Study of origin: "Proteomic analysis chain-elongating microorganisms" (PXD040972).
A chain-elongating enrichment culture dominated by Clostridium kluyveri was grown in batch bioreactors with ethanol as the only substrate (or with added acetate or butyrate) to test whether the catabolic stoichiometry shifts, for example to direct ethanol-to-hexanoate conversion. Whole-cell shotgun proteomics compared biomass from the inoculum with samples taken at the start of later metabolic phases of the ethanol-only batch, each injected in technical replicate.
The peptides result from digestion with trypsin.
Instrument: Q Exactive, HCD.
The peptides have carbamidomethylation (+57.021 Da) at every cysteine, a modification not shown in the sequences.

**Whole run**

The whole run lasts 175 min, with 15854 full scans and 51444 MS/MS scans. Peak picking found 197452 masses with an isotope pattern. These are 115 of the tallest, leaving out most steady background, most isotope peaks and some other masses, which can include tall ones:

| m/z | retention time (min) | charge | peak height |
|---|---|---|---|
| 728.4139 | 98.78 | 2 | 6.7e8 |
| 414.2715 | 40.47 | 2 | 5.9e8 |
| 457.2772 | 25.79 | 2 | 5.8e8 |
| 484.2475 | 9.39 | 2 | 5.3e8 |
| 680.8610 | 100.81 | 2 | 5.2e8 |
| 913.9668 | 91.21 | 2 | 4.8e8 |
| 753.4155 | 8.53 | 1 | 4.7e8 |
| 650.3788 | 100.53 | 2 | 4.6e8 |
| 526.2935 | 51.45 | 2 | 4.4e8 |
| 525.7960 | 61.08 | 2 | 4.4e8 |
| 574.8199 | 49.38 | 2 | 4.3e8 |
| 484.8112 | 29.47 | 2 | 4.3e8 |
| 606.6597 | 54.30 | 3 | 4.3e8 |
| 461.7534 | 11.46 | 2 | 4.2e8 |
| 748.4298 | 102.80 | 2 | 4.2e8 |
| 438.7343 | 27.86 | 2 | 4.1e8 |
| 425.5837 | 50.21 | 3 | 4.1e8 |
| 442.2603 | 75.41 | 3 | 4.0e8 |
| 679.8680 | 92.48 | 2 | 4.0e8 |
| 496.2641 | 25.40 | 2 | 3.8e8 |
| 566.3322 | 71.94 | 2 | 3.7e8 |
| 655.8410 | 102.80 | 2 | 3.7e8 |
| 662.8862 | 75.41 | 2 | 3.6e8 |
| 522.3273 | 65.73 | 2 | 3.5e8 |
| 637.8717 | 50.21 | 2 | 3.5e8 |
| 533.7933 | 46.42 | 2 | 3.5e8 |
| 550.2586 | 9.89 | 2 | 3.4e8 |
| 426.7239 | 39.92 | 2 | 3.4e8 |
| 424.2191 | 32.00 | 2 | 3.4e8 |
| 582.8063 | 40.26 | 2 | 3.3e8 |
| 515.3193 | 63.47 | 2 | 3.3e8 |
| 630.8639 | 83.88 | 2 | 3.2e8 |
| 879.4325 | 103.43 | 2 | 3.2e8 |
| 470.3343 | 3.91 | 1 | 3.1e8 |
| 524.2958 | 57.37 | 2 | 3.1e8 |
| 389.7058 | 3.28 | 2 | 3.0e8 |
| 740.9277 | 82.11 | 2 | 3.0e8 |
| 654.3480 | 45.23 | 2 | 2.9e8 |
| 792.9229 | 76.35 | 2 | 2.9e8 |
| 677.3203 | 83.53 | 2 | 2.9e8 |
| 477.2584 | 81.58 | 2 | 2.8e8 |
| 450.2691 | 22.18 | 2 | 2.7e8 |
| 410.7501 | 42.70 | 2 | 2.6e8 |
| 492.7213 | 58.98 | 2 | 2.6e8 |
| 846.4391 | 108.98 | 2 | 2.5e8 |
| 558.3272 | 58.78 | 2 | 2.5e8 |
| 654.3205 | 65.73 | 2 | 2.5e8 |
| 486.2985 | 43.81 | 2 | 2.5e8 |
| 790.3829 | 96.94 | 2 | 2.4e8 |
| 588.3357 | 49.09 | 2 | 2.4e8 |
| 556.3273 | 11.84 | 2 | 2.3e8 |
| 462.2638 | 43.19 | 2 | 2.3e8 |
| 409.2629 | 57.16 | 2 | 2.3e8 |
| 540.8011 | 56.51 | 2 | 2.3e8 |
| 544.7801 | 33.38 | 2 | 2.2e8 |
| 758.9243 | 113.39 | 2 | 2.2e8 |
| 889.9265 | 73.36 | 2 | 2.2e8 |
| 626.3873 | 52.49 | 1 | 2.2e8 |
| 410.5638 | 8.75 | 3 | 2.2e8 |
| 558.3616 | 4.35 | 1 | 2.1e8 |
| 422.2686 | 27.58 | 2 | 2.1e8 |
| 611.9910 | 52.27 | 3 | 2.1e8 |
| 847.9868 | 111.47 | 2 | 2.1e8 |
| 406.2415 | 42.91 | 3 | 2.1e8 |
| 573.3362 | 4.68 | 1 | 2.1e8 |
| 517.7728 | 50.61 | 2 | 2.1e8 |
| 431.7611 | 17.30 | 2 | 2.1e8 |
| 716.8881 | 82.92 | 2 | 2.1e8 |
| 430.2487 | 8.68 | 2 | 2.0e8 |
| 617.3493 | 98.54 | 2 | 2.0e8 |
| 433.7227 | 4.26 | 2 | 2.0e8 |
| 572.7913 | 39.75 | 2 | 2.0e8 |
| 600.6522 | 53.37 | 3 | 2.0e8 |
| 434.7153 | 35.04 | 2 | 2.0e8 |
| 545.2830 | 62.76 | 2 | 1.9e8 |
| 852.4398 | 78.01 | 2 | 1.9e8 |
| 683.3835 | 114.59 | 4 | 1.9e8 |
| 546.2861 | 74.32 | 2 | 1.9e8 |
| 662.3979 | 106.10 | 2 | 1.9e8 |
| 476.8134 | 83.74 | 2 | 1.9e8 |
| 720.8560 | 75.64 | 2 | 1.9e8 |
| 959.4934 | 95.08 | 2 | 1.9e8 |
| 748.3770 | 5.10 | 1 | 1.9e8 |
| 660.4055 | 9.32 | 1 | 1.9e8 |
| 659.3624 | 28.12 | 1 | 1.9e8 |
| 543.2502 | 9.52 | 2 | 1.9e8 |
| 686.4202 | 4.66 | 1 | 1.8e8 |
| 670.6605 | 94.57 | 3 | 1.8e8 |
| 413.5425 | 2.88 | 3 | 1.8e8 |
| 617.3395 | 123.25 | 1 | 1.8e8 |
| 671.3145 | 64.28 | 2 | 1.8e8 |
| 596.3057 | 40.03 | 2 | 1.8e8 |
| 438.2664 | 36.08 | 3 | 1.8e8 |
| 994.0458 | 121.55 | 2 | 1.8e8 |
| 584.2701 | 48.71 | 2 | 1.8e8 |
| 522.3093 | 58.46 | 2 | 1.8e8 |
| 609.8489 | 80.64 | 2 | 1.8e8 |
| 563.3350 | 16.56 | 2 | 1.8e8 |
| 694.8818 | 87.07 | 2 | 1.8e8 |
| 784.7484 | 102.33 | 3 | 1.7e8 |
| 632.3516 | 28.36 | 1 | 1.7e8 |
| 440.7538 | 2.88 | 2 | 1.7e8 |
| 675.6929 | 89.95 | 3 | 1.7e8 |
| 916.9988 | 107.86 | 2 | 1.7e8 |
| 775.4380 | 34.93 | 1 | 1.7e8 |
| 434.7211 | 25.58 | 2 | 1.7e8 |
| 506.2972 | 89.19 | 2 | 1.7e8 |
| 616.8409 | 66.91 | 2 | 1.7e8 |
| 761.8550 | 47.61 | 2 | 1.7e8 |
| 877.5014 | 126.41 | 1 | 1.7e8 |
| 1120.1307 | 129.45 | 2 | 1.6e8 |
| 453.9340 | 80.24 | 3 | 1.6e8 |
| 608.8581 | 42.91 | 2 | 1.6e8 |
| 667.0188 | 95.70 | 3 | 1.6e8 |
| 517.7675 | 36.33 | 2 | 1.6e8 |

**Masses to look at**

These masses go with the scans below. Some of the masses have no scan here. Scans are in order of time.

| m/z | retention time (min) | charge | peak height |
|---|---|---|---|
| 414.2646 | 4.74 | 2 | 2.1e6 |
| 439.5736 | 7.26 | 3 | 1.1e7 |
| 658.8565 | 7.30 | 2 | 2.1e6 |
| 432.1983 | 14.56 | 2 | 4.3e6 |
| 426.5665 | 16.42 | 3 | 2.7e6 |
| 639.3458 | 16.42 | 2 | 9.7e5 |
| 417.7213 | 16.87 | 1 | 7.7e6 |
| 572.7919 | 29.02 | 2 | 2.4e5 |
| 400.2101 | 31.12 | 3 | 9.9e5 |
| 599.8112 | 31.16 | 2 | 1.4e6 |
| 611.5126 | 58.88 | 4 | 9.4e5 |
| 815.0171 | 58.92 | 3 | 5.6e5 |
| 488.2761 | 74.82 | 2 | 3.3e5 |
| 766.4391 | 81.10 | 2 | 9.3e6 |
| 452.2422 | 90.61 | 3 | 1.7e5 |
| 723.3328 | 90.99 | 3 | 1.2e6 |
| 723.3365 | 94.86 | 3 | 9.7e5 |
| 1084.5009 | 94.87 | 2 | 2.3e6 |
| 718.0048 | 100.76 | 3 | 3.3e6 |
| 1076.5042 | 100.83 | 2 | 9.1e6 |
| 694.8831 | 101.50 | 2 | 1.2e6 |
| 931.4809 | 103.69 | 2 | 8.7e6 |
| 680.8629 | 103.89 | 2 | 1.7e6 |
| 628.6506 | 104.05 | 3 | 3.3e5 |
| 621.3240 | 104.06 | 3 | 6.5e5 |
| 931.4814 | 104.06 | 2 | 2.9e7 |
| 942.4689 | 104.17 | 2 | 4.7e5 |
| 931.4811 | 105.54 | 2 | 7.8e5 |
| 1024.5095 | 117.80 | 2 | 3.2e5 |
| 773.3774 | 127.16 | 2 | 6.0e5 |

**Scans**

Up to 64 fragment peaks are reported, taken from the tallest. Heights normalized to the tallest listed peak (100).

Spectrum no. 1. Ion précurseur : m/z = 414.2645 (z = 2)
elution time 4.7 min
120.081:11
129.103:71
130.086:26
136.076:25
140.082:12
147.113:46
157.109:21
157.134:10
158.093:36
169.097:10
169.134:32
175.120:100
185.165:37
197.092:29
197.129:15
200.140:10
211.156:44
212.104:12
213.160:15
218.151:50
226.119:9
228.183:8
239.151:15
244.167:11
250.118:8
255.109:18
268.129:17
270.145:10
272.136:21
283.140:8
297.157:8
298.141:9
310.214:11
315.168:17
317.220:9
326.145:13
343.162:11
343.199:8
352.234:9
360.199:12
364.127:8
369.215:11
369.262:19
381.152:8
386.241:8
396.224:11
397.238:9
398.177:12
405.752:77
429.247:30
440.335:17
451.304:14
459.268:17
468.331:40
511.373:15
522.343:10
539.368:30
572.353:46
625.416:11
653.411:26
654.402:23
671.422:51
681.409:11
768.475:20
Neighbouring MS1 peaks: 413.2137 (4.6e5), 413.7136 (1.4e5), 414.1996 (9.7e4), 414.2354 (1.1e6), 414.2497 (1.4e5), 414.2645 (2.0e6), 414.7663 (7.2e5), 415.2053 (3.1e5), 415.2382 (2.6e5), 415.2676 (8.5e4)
Peaks accounted for:
- y1+, 175.120
- y3+, 360.199
- y4+, 459.268
- y5+, 572.353
- y6+, 671.422
- b3+, 369.262
- b4+, 468.331
- b5+, 539.368
- b6+, 653.411
- y1-H2O+, 157.109
- y1-NH3+, 158.093
- y2-NH3+, 272.136
- b2-NH3+, 239.151
- b3-NH3+, 352.234
- b4-NH3+, 451.304
- b5-NH3+, 522.343
- a2+, 228.183
- a4+, 440.335
- a5+, 511.373
- a6+, 625.416
- prec-NH3++, 405.752
- int VL-CO, 185.165
- int VL, 213.160
Suggested sequence: RVLVANR, probability 0.99

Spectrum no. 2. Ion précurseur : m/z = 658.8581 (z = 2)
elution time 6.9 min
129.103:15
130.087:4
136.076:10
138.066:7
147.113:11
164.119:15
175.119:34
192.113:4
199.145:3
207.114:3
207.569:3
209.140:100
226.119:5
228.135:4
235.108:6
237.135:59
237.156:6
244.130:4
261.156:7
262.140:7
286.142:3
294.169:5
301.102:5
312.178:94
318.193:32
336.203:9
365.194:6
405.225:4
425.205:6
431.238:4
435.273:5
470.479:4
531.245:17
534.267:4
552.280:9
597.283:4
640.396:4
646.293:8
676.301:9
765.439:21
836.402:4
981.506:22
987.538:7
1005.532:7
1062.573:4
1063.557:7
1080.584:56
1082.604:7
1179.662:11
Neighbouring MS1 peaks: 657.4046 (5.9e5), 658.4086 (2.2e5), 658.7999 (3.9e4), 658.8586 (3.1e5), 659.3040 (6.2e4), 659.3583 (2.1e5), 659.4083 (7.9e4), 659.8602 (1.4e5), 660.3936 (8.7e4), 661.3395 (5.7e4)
Peaks accounted for:
- y1+, 175.119
- y2+, 312.178
- y6+, 765.439
- y8+, 981.506
- y9+, 1080.584
- y10+, 1179.662
- b2+, 237.135
- b3+, 336.203
- b5+, 552.280
- b9+, 1005.532
- y2-H2O+, 294.169
- y9-H2O+, 1062.573
- y9-NH3+, 1063.557
- b3-H2O+, 318.193
- b4-H2O+, 405.225
- b5-H2O+, 534.267
- b9-H2O+, 987.538
- a2+, 209.140
- int VV, 199.145
- int KD, 244.130
Suggested sequence: HVVSEPIKDHR, probability 0.99

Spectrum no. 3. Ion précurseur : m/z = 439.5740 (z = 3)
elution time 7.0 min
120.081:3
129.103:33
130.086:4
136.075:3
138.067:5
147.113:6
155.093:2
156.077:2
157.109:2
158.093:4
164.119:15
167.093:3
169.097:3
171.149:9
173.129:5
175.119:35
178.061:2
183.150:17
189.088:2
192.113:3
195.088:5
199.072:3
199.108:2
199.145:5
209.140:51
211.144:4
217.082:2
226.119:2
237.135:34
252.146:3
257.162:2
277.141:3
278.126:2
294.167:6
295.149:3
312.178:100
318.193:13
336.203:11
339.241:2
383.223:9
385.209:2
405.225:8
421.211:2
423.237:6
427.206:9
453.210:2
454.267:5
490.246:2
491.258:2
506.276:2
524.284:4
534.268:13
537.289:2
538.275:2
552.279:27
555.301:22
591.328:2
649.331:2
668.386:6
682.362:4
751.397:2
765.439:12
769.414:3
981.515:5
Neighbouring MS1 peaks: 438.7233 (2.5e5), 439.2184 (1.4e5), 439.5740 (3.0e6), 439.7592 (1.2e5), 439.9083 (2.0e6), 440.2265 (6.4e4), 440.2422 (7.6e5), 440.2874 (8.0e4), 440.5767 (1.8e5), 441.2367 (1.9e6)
The same neutral mass as scan 2, at another charge and at about the same time. Recurring here: that scan's b2+, b3+, b5+, y1+, y2+, y6+ and y8+.
Peaks accounted for:
- y1+, 175.119
- y2+, 312.178
- y3+, 427.206
- y4+, 555.301
- y5+, 668.386
- y6+, 765.439
- y6++, 383.223
- y8+, 981.515
- y8++, 491.258
- b2+, 237.135
- b3+, 336.203
- b4+, 423.237
- b5+, 552.279
- b6+, 649.331
- y1-H2O+, 157.109
- y1-NH3+, 158.093
- y2-H2O+, 294.167
- y2-NH3+, 295.149
- y4-H2O+, 537.289
- y4-NH3+, 538.275
- b3-H2O+, 318.193
- b4-H2O+, 405.225
- b5-H2O+, 534.268
- a2+, 209.140
- a5+, 524.284
- int VV-CO, 171.149
- int PI-CO, 183.150
- int SE-CO, 189.088
- int SE-H2O, 199.072
- int VV, 199.145
- int PI, 211.144
- int SE, 217.082
- int PIK, 339.241
- int PIKD, 454.267
- int PIKDH, 591.328
Suggested sequence: HVVSEPIKDHR, probability 0.99

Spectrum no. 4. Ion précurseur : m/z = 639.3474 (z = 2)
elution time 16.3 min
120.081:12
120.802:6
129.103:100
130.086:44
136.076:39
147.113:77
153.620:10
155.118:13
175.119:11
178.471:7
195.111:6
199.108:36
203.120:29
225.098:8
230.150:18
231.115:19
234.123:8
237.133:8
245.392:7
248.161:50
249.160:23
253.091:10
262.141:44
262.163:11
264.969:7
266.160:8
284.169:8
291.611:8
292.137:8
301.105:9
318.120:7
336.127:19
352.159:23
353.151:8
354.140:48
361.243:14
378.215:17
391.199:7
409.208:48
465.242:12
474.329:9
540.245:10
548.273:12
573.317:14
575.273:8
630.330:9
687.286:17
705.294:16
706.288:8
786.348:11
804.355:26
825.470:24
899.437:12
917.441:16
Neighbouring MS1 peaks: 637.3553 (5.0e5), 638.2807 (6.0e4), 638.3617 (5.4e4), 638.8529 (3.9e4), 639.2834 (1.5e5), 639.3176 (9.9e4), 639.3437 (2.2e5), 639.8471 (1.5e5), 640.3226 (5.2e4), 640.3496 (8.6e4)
Peaks accounted for:
- y1+, 147.113
- y2+, 248.161
- y3+, 361.243
- y4+, 474.329
- y7+, 825.470
- b3+, 354.140
- b6+, 705.294
- b6++, 353.151
- b7+, 804.355
- b8+, 917.441
- y1-H2O+, 129.103
- y1-NH3+, 130.086
- y2-H2O+, 230.150
- b3-H2O+, 336.127
- b6-H2O+, 687.286
- b7-H2O+, 786.348
- b8-H2O+, 899.437
- prec-H2O++, 630.330
- int SH, 225.098
- int HV, 237.133
- int HD, 253.091
- int VHD, 352.159
- int HDVI, 465.242
Suggested sequence: ESHVHDVIITK, probability 0.99

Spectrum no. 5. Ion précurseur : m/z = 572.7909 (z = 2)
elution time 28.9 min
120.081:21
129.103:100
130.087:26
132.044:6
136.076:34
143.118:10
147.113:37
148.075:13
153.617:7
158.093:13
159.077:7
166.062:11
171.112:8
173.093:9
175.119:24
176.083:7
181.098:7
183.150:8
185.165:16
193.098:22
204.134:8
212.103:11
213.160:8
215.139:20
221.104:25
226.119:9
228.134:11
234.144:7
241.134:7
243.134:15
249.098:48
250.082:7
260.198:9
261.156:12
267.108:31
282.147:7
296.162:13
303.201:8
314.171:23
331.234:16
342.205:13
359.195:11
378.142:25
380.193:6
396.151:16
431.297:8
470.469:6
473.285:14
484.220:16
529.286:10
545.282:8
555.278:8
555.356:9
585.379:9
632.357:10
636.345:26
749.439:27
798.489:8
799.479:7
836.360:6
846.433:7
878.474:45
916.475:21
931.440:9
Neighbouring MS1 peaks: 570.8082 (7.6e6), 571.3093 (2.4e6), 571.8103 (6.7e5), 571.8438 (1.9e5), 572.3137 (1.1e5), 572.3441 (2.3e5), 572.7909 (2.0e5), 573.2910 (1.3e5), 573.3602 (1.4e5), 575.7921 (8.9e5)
Peaks accounted for:
- y1+, 175.119
- y4+, 473.285
- y5+, 636.345
- y6+, 749.439
- y7+, 878.474
- b2+, 267.108
- b3+, 396.151
- y1-NH3+, 158.093
- b2-H2O+, 249.098
- b3-H2O+, 378.142
- int HEI, 380.193
- imm(Y), 136.076
Suggested sequence: EHEIYNAIR, probability 0.90

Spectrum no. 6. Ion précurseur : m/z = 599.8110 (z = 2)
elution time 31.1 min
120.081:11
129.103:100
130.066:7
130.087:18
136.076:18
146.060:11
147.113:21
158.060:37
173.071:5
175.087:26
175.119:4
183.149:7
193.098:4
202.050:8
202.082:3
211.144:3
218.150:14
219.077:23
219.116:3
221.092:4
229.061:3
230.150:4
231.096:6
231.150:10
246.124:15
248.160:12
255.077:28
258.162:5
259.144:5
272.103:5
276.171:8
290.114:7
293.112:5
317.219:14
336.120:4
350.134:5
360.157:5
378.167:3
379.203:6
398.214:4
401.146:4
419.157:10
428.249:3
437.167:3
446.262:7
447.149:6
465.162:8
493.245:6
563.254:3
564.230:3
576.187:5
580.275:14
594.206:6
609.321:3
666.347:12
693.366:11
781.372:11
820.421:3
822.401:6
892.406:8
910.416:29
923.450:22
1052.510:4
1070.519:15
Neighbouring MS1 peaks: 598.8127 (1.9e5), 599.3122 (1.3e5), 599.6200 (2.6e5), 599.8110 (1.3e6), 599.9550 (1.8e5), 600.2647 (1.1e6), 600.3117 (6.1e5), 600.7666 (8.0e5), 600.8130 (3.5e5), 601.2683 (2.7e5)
Peaks accounted for:
- y1+, 147.113
- y2+, 248.160
- y3+, 379.203
- y4+, 493.245
- y5+, 580.275
- y6+, 693.366
- y7+, 822.401
- y8+, 923.450
- y9+, 1070.519
- b2+, 276.171
- b7+, 820.421
- b9+, 1052.510
- y1-H2O+, 129.103
- y1-NH3+, 130.087
- y2-H2O+, 230.150
- y5-NH3+, 563.254
- b2-H2O+, 258.162
- b2-NH3+, 259.144
- int FTE-H2O, 360.157
- int FTE, 378.167
- imm(F), 120.081
Suggested sequence: KFTEISNMTK, probability 0.99

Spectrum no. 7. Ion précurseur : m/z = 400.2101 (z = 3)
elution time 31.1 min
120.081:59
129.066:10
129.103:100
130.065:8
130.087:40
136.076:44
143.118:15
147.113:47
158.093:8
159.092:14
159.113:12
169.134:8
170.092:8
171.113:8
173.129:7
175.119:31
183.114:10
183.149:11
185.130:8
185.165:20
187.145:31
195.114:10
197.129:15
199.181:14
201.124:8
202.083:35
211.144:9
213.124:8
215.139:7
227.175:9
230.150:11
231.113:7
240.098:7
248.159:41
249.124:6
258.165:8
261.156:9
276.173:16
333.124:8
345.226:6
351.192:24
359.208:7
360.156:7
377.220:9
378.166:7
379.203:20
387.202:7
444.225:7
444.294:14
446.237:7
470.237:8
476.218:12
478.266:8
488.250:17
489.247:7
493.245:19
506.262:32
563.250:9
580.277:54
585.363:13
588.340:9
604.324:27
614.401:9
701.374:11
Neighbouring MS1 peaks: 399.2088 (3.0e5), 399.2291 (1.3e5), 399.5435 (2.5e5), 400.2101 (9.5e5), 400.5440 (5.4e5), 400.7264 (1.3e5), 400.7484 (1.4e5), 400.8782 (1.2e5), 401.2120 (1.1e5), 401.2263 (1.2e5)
The same neutral mass as scan 6, at another charge and at about the same time. Shared peaks include scan 6's b2+, y1+, y2+, y3+, y4+ and y5+.
Peaks accounted for:
- y1+, 147.113
- y2+, 248.159
- y3+, 379.203
- y4+, 493.245
- y5+, 580.277
- b2+, 276.173
- b3+, 377.220
- b4+, 506.262
- y1-H2O+, 129.103
- y1-NH3+, 130.087
- y2-H2O+, 230.150
- y4-NH3+, 476.218
- y5-NH3+, 563.250
- b2-H2O+, 258.165
- b3-H2O+, 359.208
- b4-H2O+, 488.250
- a4+, 478.266
- int SNM, 333.124
- int FTE-H2O, 360.156
- int FTE, 378.166
- imm(F), 120.081
Suggested sequence: KFTEISNMTK, probability 0.99

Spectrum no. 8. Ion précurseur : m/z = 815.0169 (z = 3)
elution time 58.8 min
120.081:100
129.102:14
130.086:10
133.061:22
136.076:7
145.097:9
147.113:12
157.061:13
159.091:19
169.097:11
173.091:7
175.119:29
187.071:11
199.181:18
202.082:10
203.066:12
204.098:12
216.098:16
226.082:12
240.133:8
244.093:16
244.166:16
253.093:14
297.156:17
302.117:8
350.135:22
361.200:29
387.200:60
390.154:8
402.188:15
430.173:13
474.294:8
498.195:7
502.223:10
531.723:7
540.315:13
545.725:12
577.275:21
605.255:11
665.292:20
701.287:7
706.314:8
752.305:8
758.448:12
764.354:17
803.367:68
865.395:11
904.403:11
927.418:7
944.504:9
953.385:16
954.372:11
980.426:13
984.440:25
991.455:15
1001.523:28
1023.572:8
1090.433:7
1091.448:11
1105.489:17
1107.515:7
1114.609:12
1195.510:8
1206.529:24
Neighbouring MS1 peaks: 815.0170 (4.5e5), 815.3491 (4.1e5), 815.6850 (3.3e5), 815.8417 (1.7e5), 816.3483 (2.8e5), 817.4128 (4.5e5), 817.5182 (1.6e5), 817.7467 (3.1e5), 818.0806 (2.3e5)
Peaks accounted for:
- y1+, 175.119
- y2+, 361.200
- y4+, 577.275
- y5+, 706.314
- y6+, 803.367
- y6++, 402.188
- y7+, 904.403
- y8+, 991.455
- y9+, 1105.489
- y10+, 1206.529
- b2+, 203.066
- b3+, 350.135
- b6+, 701.287
- b8+, 953.385
- b9+, 1090.433
- b9++, 545.725
- int NS, 202.082
- int TN, 216.098
- int DH, 253.093
- int DHH, 390.154
- imm(F), 120.081
- imm(W), 159.091
Suggested sequence: SN(deam)FVDHHDHFTNSTPESEWR, probability 0.95

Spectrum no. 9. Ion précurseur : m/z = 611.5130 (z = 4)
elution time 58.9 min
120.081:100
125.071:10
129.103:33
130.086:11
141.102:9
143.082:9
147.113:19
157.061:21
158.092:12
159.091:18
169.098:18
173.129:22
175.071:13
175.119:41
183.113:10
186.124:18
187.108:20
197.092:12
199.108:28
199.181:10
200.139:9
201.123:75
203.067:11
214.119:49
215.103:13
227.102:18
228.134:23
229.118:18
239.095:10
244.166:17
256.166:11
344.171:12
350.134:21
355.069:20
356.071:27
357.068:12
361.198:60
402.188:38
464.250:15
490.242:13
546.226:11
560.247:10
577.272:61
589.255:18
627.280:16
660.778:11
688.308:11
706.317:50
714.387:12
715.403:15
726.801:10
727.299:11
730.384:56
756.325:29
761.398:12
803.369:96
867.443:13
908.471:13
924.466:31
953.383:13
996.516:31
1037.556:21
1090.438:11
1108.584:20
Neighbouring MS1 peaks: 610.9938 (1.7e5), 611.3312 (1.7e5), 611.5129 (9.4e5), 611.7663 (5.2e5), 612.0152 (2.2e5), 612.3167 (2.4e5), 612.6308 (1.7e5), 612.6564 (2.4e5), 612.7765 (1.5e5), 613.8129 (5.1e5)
Same neutral mass as scan 8, at another charge and at about the same time. Recurring here: scan 8's b8+, b9+, y1+, y2+, y4+, y5+, y6+ and y6++.
Peaks accounted for:
- y1+, 175.119
- y2+, 361.198
- y3+, 490.242
- y4+, 577.272
- y5+, 706.317
- y6+, 803.369
- y6++, 402.188
- y15+++, 627.280
- b2+, 203.067
- b3+, 350.134
- b8+, 953.383
- b9+, 1090.438
- b12++, 726.801
- y1-NH3+, 158.092
- y2-NH3+, 344.171
- y4-NH3+, 560.247
- y5-H2O+, 688.308
- b5-H2O+, 546.226
- b11-H2O++, 660.778
- a2+, 175.071
- int VD-CO, 187.108
- int TP, 199.108
- int VD, 215.103
- int PE, 227.102
- imm(F), 120.081
- imm(W), 159.091
- b12++ M+1, 727.299
Suggested sequence: SN(deam)FVDHHDHFTNSTPESEWR, probability 0.98

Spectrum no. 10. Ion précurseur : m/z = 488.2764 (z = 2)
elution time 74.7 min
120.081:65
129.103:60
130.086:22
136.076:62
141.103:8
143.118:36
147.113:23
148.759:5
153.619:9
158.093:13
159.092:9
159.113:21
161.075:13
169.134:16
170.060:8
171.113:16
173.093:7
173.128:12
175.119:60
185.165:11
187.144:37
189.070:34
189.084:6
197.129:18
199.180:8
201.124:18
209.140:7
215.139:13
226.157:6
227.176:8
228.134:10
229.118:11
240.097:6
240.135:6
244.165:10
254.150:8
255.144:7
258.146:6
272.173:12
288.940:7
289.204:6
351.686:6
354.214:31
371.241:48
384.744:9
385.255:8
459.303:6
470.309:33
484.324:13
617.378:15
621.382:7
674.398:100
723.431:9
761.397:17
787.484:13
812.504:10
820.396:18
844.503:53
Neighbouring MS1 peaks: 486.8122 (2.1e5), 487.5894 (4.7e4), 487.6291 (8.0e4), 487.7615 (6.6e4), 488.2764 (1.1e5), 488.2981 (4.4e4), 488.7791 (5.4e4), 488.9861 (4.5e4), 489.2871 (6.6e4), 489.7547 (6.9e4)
Peaks accounted for:
- y1+, 175.119
- y3+, 371.241
- y4+, 470.309
- y5+, 617.378
- y6+, 674.398
- y7+, 787.484
- y8+, 844.503
- b2+, 189.070
- y1-NH3+, 158.093
- y3-NH3+, 354.214
- a2+, 161.075
- int GL-CO, 143.118
- int VP-CO, 169.134
- int GL, 171.113
- int VP, 197.129
- int GLG, 228.134
- imm(F), 120.081
Suggested sequence: MGLGFVPVR, probability 0.99

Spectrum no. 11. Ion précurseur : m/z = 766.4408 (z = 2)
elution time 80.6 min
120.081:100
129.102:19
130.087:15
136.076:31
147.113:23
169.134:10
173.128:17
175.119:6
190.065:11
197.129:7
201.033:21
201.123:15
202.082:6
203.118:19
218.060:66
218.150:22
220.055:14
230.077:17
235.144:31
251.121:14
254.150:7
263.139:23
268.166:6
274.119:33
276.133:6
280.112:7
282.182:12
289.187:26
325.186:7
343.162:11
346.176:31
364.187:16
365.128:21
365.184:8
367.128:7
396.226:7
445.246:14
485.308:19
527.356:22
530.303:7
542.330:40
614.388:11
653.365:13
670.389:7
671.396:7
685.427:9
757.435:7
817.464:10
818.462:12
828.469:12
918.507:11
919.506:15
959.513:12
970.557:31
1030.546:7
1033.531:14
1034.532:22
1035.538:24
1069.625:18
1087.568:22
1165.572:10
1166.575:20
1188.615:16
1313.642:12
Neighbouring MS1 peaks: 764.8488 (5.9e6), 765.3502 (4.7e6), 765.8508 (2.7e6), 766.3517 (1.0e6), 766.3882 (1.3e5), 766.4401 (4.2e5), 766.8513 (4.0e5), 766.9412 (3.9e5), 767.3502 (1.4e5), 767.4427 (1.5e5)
Peaks accounted for:
- y1+, 147.113
- y5+, 527.356
- y6+, 614.388
- y7+, 685.427
- y10+, 970.557
- y11+, 1069.625
- b2+, 263.139
- b3+, 364.187
- y1-H2O+, 129.102
- y1-NH3+, 130.087
- b3-H2O+, 346.176
- b4-H2O+, 445.246
- a2+, 235.144
- prec-H2O++, 757.435
- int PAI, 282.182
- imm(Y), 136.076
Suggested sequence: YVTVVGEVASPAIVK, probability 0.99

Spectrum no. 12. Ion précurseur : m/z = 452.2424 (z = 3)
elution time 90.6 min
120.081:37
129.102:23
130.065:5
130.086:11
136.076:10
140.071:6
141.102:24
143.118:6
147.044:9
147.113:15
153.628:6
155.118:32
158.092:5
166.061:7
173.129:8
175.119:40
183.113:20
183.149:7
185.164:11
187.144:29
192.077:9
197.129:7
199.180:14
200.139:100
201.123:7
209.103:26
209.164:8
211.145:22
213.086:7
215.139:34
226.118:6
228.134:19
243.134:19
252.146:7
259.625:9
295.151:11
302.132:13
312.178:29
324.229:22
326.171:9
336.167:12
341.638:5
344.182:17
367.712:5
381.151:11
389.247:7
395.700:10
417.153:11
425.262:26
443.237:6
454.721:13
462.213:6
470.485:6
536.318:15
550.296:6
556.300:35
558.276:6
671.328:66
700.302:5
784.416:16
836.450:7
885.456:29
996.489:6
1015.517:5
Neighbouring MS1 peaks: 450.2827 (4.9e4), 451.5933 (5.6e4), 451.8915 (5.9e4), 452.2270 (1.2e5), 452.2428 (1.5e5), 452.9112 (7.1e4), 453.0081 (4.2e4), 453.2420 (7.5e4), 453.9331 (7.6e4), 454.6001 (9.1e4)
Peaks accounted for:
- y1+, 175.119
- y2+, 312.178
- y3+, 425.262
- y4+, 556.300
- y5+, 671.328
- y5++, 336.167
- y6+, 784.416
- y7+, 885.456
- y7++, 443.237
- b2+, 228.134
- y1-NH3+, 158.092
- y2-NH3+, 295.151
- y8-H2O+, 996.489
- a2+, 200.139
- int LET-H2O, 326.171
- int LET, 344.182
Suggested sequence: NILETIN(deam)MIHR, probability 0.99

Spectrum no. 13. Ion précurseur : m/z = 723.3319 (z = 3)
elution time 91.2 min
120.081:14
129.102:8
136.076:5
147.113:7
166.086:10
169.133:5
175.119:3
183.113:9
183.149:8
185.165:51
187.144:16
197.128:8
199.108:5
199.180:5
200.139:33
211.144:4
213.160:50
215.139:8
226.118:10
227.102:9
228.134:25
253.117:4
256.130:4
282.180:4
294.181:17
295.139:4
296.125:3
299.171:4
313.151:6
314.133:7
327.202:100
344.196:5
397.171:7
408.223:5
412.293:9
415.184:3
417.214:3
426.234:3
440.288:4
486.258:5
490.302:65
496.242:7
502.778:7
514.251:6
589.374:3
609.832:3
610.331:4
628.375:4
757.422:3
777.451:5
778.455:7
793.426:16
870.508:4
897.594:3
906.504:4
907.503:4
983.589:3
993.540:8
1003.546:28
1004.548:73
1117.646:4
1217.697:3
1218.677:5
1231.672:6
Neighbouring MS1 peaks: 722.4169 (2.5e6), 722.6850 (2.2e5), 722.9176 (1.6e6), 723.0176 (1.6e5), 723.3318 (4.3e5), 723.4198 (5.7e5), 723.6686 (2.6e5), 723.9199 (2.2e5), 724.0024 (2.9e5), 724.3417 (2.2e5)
Peaks accounted for:
- y1+, 175.119
- b2+, 215.139
- b6+, 628.375
- b2-H2O+, 197.128
- a2+, 187.144
Suggested sequence: TIVSLNPIMVDGTGM(ox)CGACR, probability 0.45 / TIVSLNPIM(ox)VDGTGMCGACR, probability 0.15

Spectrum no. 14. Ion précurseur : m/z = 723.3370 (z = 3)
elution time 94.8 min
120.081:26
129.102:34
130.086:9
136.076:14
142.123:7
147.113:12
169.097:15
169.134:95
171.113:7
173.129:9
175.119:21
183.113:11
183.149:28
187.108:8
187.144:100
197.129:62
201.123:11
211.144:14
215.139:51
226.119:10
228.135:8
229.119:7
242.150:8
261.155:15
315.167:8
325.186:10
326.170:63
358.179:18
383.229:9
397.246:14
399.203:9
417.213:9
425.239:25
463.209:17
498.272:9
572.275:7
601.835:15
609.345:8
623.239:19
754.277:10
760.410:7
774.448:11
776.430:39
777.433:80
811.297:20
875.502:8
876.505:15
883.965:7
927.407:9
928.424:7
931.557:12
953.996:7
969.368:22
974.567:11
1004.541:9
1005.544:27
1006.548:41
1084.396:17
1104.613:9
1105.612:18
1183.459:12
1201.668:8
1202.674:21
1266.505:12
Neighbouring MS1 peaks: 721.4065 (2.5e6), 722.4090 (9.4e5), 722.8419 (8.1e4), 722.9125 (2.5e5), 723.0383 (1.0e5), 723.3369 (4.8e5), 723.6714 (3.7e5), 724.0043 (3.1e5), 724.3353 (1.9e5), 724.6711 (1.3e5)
Peaks accounted for:
- y1+, 175.119
- y4+, 463.209
- y5+, 623.239
- y6+, 754.277
- y7+, 811.297
- y9+, 969.368
- y10+, 1084.396
- y11+, 1183.459
- b2+, 215.139
- y12-CH4SO+, 1266.505
- b2-H2O+, 197.129
- b4-H2O+, 383.229
- a2+, 187.144
- int SLN, 315.167
- int LNP, 325.186
- int PIM(ox), 358.179
- int PIM(ox)VD, 572.275
Suggested sequence: TIVSLNPIM(ox)VDGTGMCGACR, probability 0.90

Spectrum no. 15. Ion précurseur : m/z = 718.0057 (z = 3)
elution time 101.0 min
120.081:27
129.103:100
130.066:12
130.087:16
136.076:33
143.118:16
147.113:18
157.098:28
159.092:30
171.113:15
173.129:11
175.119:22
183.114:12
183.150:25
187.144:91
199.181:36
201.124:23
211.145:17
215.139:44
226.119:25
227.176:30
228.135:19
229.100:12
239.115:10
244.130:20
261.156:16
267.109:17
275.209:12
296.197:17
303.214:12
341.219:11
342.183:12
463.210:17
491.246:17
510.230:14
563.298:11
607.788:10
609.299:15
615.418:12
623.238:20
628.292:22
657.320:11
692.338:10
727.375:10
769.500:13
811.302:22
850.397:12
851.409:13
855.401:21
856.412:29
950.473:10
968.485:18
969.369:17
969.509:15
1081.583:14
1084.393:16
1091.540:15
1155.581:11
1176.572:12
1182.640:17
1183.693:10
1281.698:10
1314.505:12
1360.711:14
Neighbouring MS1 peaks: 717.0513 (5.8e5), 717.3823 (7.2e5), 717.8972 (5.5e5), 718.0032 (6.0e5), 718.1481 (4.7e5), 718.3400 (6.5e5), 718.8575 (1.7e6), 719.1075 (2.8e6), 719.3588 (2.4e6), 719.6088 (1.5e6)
Against scan 14, the neutral mass is about 15.99 Da lighter. Shared peaks include that scan's b2+, y1+, y4+, y5+, y7+, y9+ and y10+.
Peaks accounted for:
- y1+, 175.119
- y4+, 463.210
- y5+, 623.238
- y7+, 811.302
- y9+, 969.369
- y10+, 1084.393
- y12+, 1314.505
- b2+, 215.139
- b3-H2O+, 296.197
- a2+, 187.144
- int PIM, 342.183
Suggested sequence: TIVSLNPIMVDGTGMCGACR, probability 0.90
Apparently also in the isolation window: VGSVEHPMLPEHYIQWIEVHTENK (4+, m/z 718.86): y1+ 147.113, b2+ 157.098, b3+ 244.130, y2+ 261.156, y4+ 491.246, b6+ 609.299, y6+ 727.375, y7+ 856.412, b9+ 950.473, y9+ 1155.581, b11+ 1176.572

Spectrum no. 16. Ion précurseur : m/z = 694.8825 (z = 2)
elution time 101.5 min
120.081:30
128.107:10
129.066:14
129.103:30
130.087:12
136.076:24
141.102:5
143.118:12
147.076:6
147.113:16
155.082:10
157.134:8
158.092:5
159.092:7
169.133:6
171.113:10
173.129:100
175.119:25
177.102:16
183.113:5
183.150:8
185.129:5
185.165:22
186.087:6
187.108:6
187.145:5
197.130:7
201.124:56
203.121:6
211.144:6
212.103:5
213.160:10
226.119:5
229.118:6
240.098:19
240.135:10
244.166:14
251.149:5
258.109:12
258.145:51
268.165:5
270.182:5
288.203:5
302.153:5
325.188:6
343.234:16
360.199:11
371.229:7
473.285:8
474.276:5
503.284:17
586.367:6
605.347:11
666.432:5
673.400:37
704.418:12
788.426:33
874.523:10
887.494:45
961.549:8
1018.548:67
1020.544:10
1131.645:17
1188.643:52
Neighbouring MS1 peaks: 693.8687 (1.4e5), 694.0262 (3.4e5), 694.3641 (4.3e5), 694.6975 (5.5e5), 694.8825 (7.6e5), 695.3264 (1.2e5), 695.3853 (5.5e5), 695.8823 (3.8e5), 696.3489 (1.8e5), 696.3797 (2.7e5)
Peaks accounted for:
- y1+, 175.119
- y3+, 360.199
- y4+, 473.285
- y5+, 586.367
- y6+, 673.400
- y7+, 788.426
- y8+, 887.494
- y11+, 1188.643
- b2+, 201.124
- b3+, 258.145
- b4+, 371.229
- y1-NH3+, 158.092
- b2-H2O+, 183.113
- b3-H2O+, 240.135
- a2+, 173.129
- a4+, 343.234
- int GL-CO, 143.118
- int GL, 171.113
- int GQ, 186.087
- int VGL, 270.182
- int GLM, 302.153
Suggested sequence: TVGLMVDSLLGQR, probability 0.99

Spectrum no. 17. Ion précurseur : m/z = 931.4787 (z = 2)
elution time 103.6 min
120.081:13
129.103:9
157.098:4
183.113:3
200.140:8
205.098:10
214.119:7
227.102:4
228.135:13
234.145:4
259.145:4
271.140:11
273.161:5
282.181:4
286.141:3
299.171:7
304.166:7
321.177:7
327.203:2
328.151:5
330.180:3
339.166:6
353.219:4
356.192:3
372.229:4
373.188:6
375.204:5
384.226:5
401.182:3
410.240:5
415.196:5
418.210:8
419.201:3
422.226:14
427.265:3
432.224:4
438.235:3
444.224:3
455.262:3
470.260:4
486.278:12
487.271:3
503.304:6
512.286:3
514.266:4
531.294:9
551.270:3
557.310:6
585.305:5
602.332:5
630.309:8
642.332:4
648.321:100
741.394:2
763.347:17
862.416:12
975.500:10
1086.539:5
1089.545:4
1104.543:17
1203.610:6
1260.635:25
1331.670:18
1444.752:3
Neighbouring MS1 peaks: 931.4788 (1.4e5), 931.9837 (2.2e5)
Peaks accounted for:
- y2+, 234.145
- y3+, 321.177
- y4+, 422.226
- y5+, 551.270
- y6+, 648.321
- y7+, 763.347
- y8+, 862.416
- y9+, 975.500
- y10+, 1104.543
- y11+, 1203.610
- y12+, 1260.635
- y13+, 1331.670
- y14+, 1444.752
- b2+, 205.098
- b3+, 304.166
- b4+, 418.210
- b5+, 531.294
- b6+, 602.332
- y1-H2O+, 129.103
- y6-H2O+, 630.309
- y10-H2O+, 1086.539
- b4-NH3+, 401.182
- b5-NH3+, 514.266
- b6-NH3+, 585.305
- b7-NH3+, 642.332
- b8-NH3+, 741.394
- int GV, 157.098
- int NL-CO, 200.140
- int VN, 214.119
- int PE, 227.102
- int NL, 228.135
- int GVN, 271.140
- int GVE, 286.141
- int NLA, 299.171
- int VNL, 327.203
- int PET, 328.151
- int NLAG, 356.192
- int GVNL, 384.226
- imm(F), 120.081
Suggested sequence: FGVNLAGVEIVDPETSSK, probability 0.99

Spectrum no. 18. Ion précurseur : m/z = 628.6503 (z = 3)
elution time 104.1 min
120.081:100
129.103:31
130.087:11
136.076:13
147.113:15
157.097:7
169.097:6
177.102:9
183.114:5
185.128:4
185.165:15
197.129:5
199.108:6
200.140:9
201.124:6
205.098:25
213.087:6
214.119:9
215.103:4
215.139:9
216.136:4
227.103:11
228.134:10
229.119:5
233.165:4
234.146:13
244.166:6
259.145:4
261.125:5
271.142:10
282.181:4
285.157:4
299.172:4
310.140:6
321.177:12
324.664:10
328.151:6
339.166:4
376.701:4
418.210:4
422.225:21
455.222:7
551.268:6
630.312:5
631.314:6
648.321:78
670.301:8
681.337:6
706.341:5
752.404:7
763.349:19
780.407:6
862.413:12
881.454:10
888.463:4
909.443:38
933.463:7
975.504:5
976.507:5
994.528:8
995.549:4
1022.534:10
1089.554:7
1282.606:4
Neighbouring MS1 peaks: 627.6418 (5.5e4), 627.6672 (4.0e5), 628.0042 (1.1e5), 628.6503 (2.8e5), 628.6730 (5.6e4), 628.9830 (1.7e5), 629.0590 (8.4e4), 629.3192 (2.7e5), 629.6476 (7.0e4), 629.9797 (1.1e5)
Peaks accounted for: -
Suggested sequence: unknown

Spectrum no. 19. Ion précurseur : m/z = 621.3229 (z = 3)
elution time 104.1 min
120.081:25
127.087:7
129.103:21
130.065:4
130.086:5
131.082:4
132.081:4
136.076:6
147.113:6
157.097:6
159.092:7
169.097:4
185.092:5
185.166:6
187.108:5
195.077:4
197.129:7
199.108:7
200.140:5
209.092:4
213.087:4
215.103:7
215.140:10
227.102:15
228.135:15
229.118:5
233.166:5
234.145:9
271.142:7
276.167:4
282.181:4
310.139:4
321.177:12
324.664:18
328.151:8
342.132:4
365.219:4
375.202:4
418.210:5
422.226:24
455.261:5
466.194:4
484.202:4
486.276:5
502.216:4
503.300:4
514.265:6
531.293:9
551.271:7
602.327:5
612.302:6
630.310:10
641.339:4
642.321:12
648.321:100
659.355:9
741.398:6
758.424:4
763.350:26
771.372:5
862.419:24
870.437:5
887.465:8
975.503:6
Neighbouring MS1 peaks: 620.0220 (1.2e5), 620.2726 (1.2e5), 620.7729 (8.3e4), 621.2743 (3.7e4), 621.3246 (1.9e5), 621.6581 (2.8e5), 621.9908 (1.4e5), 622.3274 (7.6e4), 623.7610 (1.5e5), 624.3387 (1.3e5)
The same neutral mass as scan 17, at another charge. Shared peaks include scan 17's y2+, y3+, y4+, y5+, y6+, y7+, y8+ and y9+.
Peaks accounted for:
- y1+, 147.113
- y2+, 234.145
- y3+, 321.177
- y4+, 422.226
- y5+, 551.271
- y6+, 648.321
- y6++, 324.664
- y7+, 763.350
- y8+, 862.419
- y9+, 975.503
- b4+, 418.210
- b5+, 531.293
- b6+, 602.327
- b7+, 659.355
- b8+, 758.424
- b9+, 887.465
- y1-H2O+, 129.103
- y1-NH3+, 130.086
- y6-H2O+, 630.310
- b5-NH3+, 514.265
- b7-H2O+, 641.339
- b7-NH3+, 642.321
- b8-NH3+, 741.398
- b9-NH3+, 870.437
- a5+, 503.300
- int GV, 157.097
- int DP-CO, 185.092
- int VD-CO, 187.108
- int PE-CO, 199.108
- int NL-CO, 200.140
- int PE-H2O, 209.092
- int DP, 213.087
- int VD, 215.103
- int PE, 227.102
- int NL, 228.135
- int VE, 229.118
- int GVN, 271.142
- int PET-H2O, 310.139
- int PET, 328.151
- int DPE, 342.132
- int PETSS, 502.216
- imm(F), 120.081
Suggested sequence: FGVNLAGVEIVDPETSSK, probability 0.99

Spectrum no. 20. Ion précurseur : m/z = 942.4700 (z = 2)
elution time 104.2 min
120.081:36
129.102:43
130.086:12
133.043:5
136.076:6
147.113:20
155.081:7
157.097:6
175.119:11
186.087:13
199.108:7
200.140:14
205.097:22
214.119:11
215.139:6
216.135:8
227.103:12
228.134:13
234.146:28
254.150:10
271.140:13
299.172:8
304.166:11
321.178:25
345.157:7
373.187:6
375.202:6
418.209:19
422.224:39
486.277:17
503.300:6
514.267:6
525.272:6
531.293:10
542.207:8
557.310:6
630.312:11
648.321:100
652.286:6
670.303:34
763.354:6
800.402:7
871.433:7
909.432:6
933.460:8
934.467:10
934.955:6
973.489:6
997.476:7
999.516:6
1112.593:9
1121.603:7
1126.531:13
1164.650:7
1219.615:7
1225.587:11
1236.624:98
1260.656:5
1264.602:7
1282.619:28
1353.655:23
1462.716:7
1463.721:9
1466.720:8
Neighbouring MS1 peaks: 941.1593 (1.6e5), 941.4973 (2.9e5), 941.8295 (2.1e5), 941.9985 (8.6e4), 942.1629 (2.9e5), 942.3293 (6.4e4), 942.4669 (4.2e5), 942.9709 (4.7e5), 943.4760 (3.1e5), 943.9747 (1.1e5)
Against scan 19, this peptide measures about 21.98 Da heavier. The peaks in common include that scan's b4+, b5+, y1+, y2+, y3+, y4+, y6+ and y7+.
Peaks accounted for:
- y1+, 147.113
- y2+, 234.146
- y3+, 321.178
- y4+, 422.224
- y6+, 648.321
- y7+, 763.354
- y10+, 1126.531
- y11+, 1225.587
- y12+, 1282.619
- y13+, 1353.655
- b2+, 205.097
- b3+, 304.166
- b4+, 418.209
- b5+, 531.293
- b11+, 1121.603
- b12+, 1236.624
- b14+, 1462.716
- y1-H2O+, 129.102
- y1-NH3+, 130.086
- y2-H2O+, 216.135
- y6-H2O+, 630.312
- y12-H2O+, 1264.602
- b5-NH3+, 514.267
- a5+, 503.300
- prec-H2O++, 933.460
- int GV, 157.097
- int PE-CO, 199.108
- int NL-CO, 200.140
- int VN, 214.119
- int PE, 227.103
- int NL, 228.134
- int GVN, 271.140
- int NLA, 299.172
- imm(F), 120.081
- b14+ M+1, 1463.721
Suggested sequence: FGVNLAGVEIVDPETSSK and a sodium ion in place of a proton (+21.982 Da), position not fixed by the fragments, probability 0.90

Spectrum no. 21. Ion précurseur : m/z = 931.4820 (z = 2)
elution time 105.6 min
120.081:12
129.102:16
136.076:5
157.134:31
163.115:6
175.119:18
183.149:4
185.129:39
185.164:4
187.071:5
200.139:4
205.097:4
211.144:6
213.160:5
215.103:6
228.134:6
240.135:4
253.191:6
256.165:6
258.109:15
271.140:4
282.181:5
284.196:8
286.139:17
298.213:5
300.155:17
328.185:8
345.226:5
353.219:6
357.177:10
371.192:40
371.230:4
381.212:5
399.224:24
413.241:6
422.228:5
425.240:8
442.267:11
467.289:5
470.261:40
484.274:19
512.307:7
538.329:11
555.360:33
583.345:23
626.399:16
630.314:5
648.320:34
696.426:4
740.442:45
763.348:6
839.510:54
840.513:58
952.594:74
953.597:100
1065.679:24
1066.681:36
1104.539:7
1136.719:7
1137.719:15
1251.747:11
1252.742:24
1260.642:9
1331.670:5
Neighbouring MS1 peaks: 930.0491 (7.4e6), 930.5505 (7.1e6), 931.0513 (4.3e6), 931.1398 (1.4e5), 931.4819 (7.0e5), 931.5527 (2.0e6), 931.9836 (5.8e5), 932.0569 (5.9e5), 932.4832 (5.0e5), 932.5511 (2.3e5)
Same neutral mass as scan 19, in a different charge state, but 2 min later. Shared peaks include scan 19's y4+, y6+ and y7+.
Peaks accounted for:
- y4+, 422.228
- y6+, 648.320
- y7+, 763.348
- y10+, 1104.539
- y12+, 1260.642
- y13+, 1331.670
- b2+, 205.097
- y1-H2O+, 129.102
- y6-H2O+, 630.314
- imm(F), 120.081
Suggested sequence: FGVNLAGVEIVDPETSSK, probability 0.90

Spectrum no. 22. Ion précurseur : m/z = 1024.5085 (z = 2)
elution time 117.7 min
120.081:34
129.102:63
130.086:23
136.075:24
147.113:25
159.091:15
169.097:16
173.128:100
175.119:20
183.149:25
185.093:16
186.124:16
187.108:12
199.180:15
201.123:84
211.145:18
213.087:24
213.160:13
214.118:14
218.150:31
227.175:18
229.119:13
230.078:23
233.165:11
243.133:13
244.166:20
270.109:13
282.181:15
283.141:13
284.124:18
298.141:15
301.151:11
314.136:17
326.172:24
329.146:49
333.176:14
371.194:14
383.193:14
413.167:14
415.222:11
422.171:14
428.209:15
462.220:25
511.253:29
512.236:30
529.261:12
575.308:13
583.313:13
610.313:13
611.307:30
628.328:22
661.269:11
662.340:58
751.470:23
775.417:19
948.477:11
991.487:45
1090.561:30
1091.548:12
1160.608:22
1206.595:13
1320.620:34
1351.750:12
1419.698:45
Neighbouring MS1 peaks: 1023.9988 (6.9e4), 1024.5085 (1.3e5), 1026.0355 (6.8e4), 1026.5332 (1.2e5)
Peaks accounted for:
- y1+, 147.113
- y2+, 218.150
- y3+, 333.176
- y4+, 462.220
- y5+, 575.308
- y6+, 662.340
- y7+, 775.417
- y9+, 991.487
- y10+, 1090.561
- y12+, 1320.620
- y13+, 1419.698
- b2+, 201.123
- b4+, 415.222
- b5+, 529.261
- b6+, 628.328
- y1-H2O+, 129.102
- y1-NH3+, 130.086
- b3-H2O+, 282.181
- b5-H2O+, 511.253
- b5-NH3+, 512.236
- b6-H2O+, 610.313
- b6-NH3+, 611.307
- a2+, 173.128
- int VS-H2O, 169.097
- int NV-CO, 186.124
- int VS, 187.108
- int IV, 213.160
- int NV, 214.118
- int DN, 230.078
- int EI, 243.133
- int VDN, 329.146
Suggested sequence: SIVDNVVDDVSEISLEDAK via the M+1 peak, probability 0.99

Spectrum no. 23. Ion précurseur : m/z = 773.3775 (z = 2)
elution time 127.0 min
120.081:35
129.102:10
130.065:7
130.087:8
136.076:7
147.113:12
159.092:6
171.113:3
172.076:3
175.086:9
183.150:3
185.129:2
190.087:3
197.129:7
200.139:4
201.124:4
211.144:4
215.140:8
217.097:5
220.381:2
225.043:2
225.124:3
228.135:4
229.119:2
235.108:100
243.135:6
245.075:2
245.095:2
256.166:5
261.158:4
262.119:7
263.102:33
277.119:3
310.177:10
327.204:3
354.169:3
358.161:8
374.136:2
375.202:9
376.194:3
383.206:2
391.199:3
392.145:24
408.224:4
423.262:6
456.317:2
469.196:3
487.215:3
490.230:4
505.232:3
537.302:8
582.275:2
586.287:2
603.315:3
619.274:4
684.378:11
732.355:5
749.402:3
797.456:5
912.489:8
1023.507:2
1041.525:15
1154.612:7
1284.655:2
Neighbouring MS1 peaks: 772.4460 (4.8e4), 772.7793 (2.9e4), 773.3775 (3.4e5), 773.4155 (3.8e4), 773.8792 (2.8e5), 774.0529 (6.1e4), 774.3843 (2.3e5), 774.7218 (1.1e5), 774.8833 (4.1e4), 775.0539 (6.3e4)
Peaks accounted for:
- y1+, 147.113
- y2+, 310.177
- y3+, 423.262
- y4+, 537.302
- y5+, 684.378
- y6+, 797.456
- y7+, 912.489
- y8+, 1041.525
- y9+, 1154.612
- b2+, 263.102
- b3+, 392.145
- b4+, 505.232
- y1-H2O+, 129.102
- y1-NH3+, 130.087
- y8-H2O+, 1023.507
- b2-H2O+, 245.095
- b3-H2O+, 374.136
- b4-H2O+, 487.215
- a2+, 235.108
- int NL-CO, 200.139
- int DI-CO, 201.124
- int EL-CO, 215.140
- int EL-H2O, 225.124
- int NL, 228.135
- int DI, 229.119
- int EL, 243.135
- int FN, 262.119
- int FE, 277.119
- int LED, 358.161
- int IFN, 375.202
- int NLY, 391.199
- int DIFN, 490.230
- imm(F), 120.081
- imm(Y), 136.076
Suggested sequence: DFELEDIFNLYK, probability 0.99

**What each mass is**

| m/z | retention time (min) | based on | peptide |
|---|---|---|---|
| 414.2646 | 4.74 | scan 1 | RVLVANR |
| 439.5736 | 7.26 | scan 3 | HVVSEPIKDHR |
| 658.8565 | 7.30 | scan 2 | HVVSEPIKDHR |
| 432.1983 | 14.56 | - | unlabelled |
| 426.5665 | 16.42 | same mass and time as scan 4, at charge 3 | ESHVHDVIITK |
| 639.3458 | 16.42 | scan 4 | ESHVHDVIITK |
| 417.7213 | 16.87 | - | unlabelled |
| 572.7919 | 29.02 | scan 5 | EHEIYNAIR |
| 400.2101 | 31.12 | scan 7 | KFTEISNMTK |
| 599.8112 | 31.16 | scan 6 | KFTEISNMTK |
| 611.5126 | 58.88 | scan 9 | SN(deam)FVDHHDHFTNSTPESEWR |
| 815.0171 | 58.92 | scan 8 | SN(deam)FVDHHDHFTNSTPESEWR |
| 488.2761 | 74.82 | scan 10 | MGLGFVPVR |
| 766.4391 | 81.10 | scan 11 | YVTVVGEVASPAIVK |
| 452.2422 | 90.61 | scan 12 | NILETIN(deam)MIHR |
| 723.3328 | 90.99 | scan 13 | TIVSLNPIMVDGTGM(ox)CGACR (only a guess) |
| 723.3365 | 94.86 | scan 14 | TIVSLNPIM(ox)VDGTGMCGACR |
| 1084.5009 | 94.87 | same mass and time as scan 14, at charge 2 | TIVSLNPIM(ox)VDGTGMCGACR |
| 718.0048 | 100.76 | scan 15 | TIVSLNPIMVDGTGMCGACR |
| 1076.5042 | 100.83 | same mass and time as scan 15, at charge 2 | TIVSLNPIMVDGTGMCGACR |
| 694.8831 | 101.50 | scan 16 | TVGLMVDSLLGQR |
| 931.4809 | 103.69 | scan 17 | FGVNLAGVEIVDPETSSK |
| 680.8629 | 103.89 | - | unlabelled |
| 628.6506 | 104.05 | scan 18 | unlabelled |
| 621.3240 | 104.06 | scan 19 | FGVNLAGVEIVDPETSSK |
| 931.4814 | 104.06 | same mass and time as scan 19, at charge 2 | FGVNLAGVEIVDPETSSK |
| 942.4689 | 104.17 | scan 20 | FGVNLAGVEIVDPETSSK with a sodium ion in place of a proton (+21.982 Da); the site is not settled |
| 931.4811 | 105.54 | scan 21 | FGVNLAGVEIVDPETSSK |
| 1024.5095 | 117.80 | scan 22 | SIVDNVVDDVSEISLEDAK via the M+1 peak |
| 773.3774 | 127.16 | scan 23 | DFELEDIFNLYK |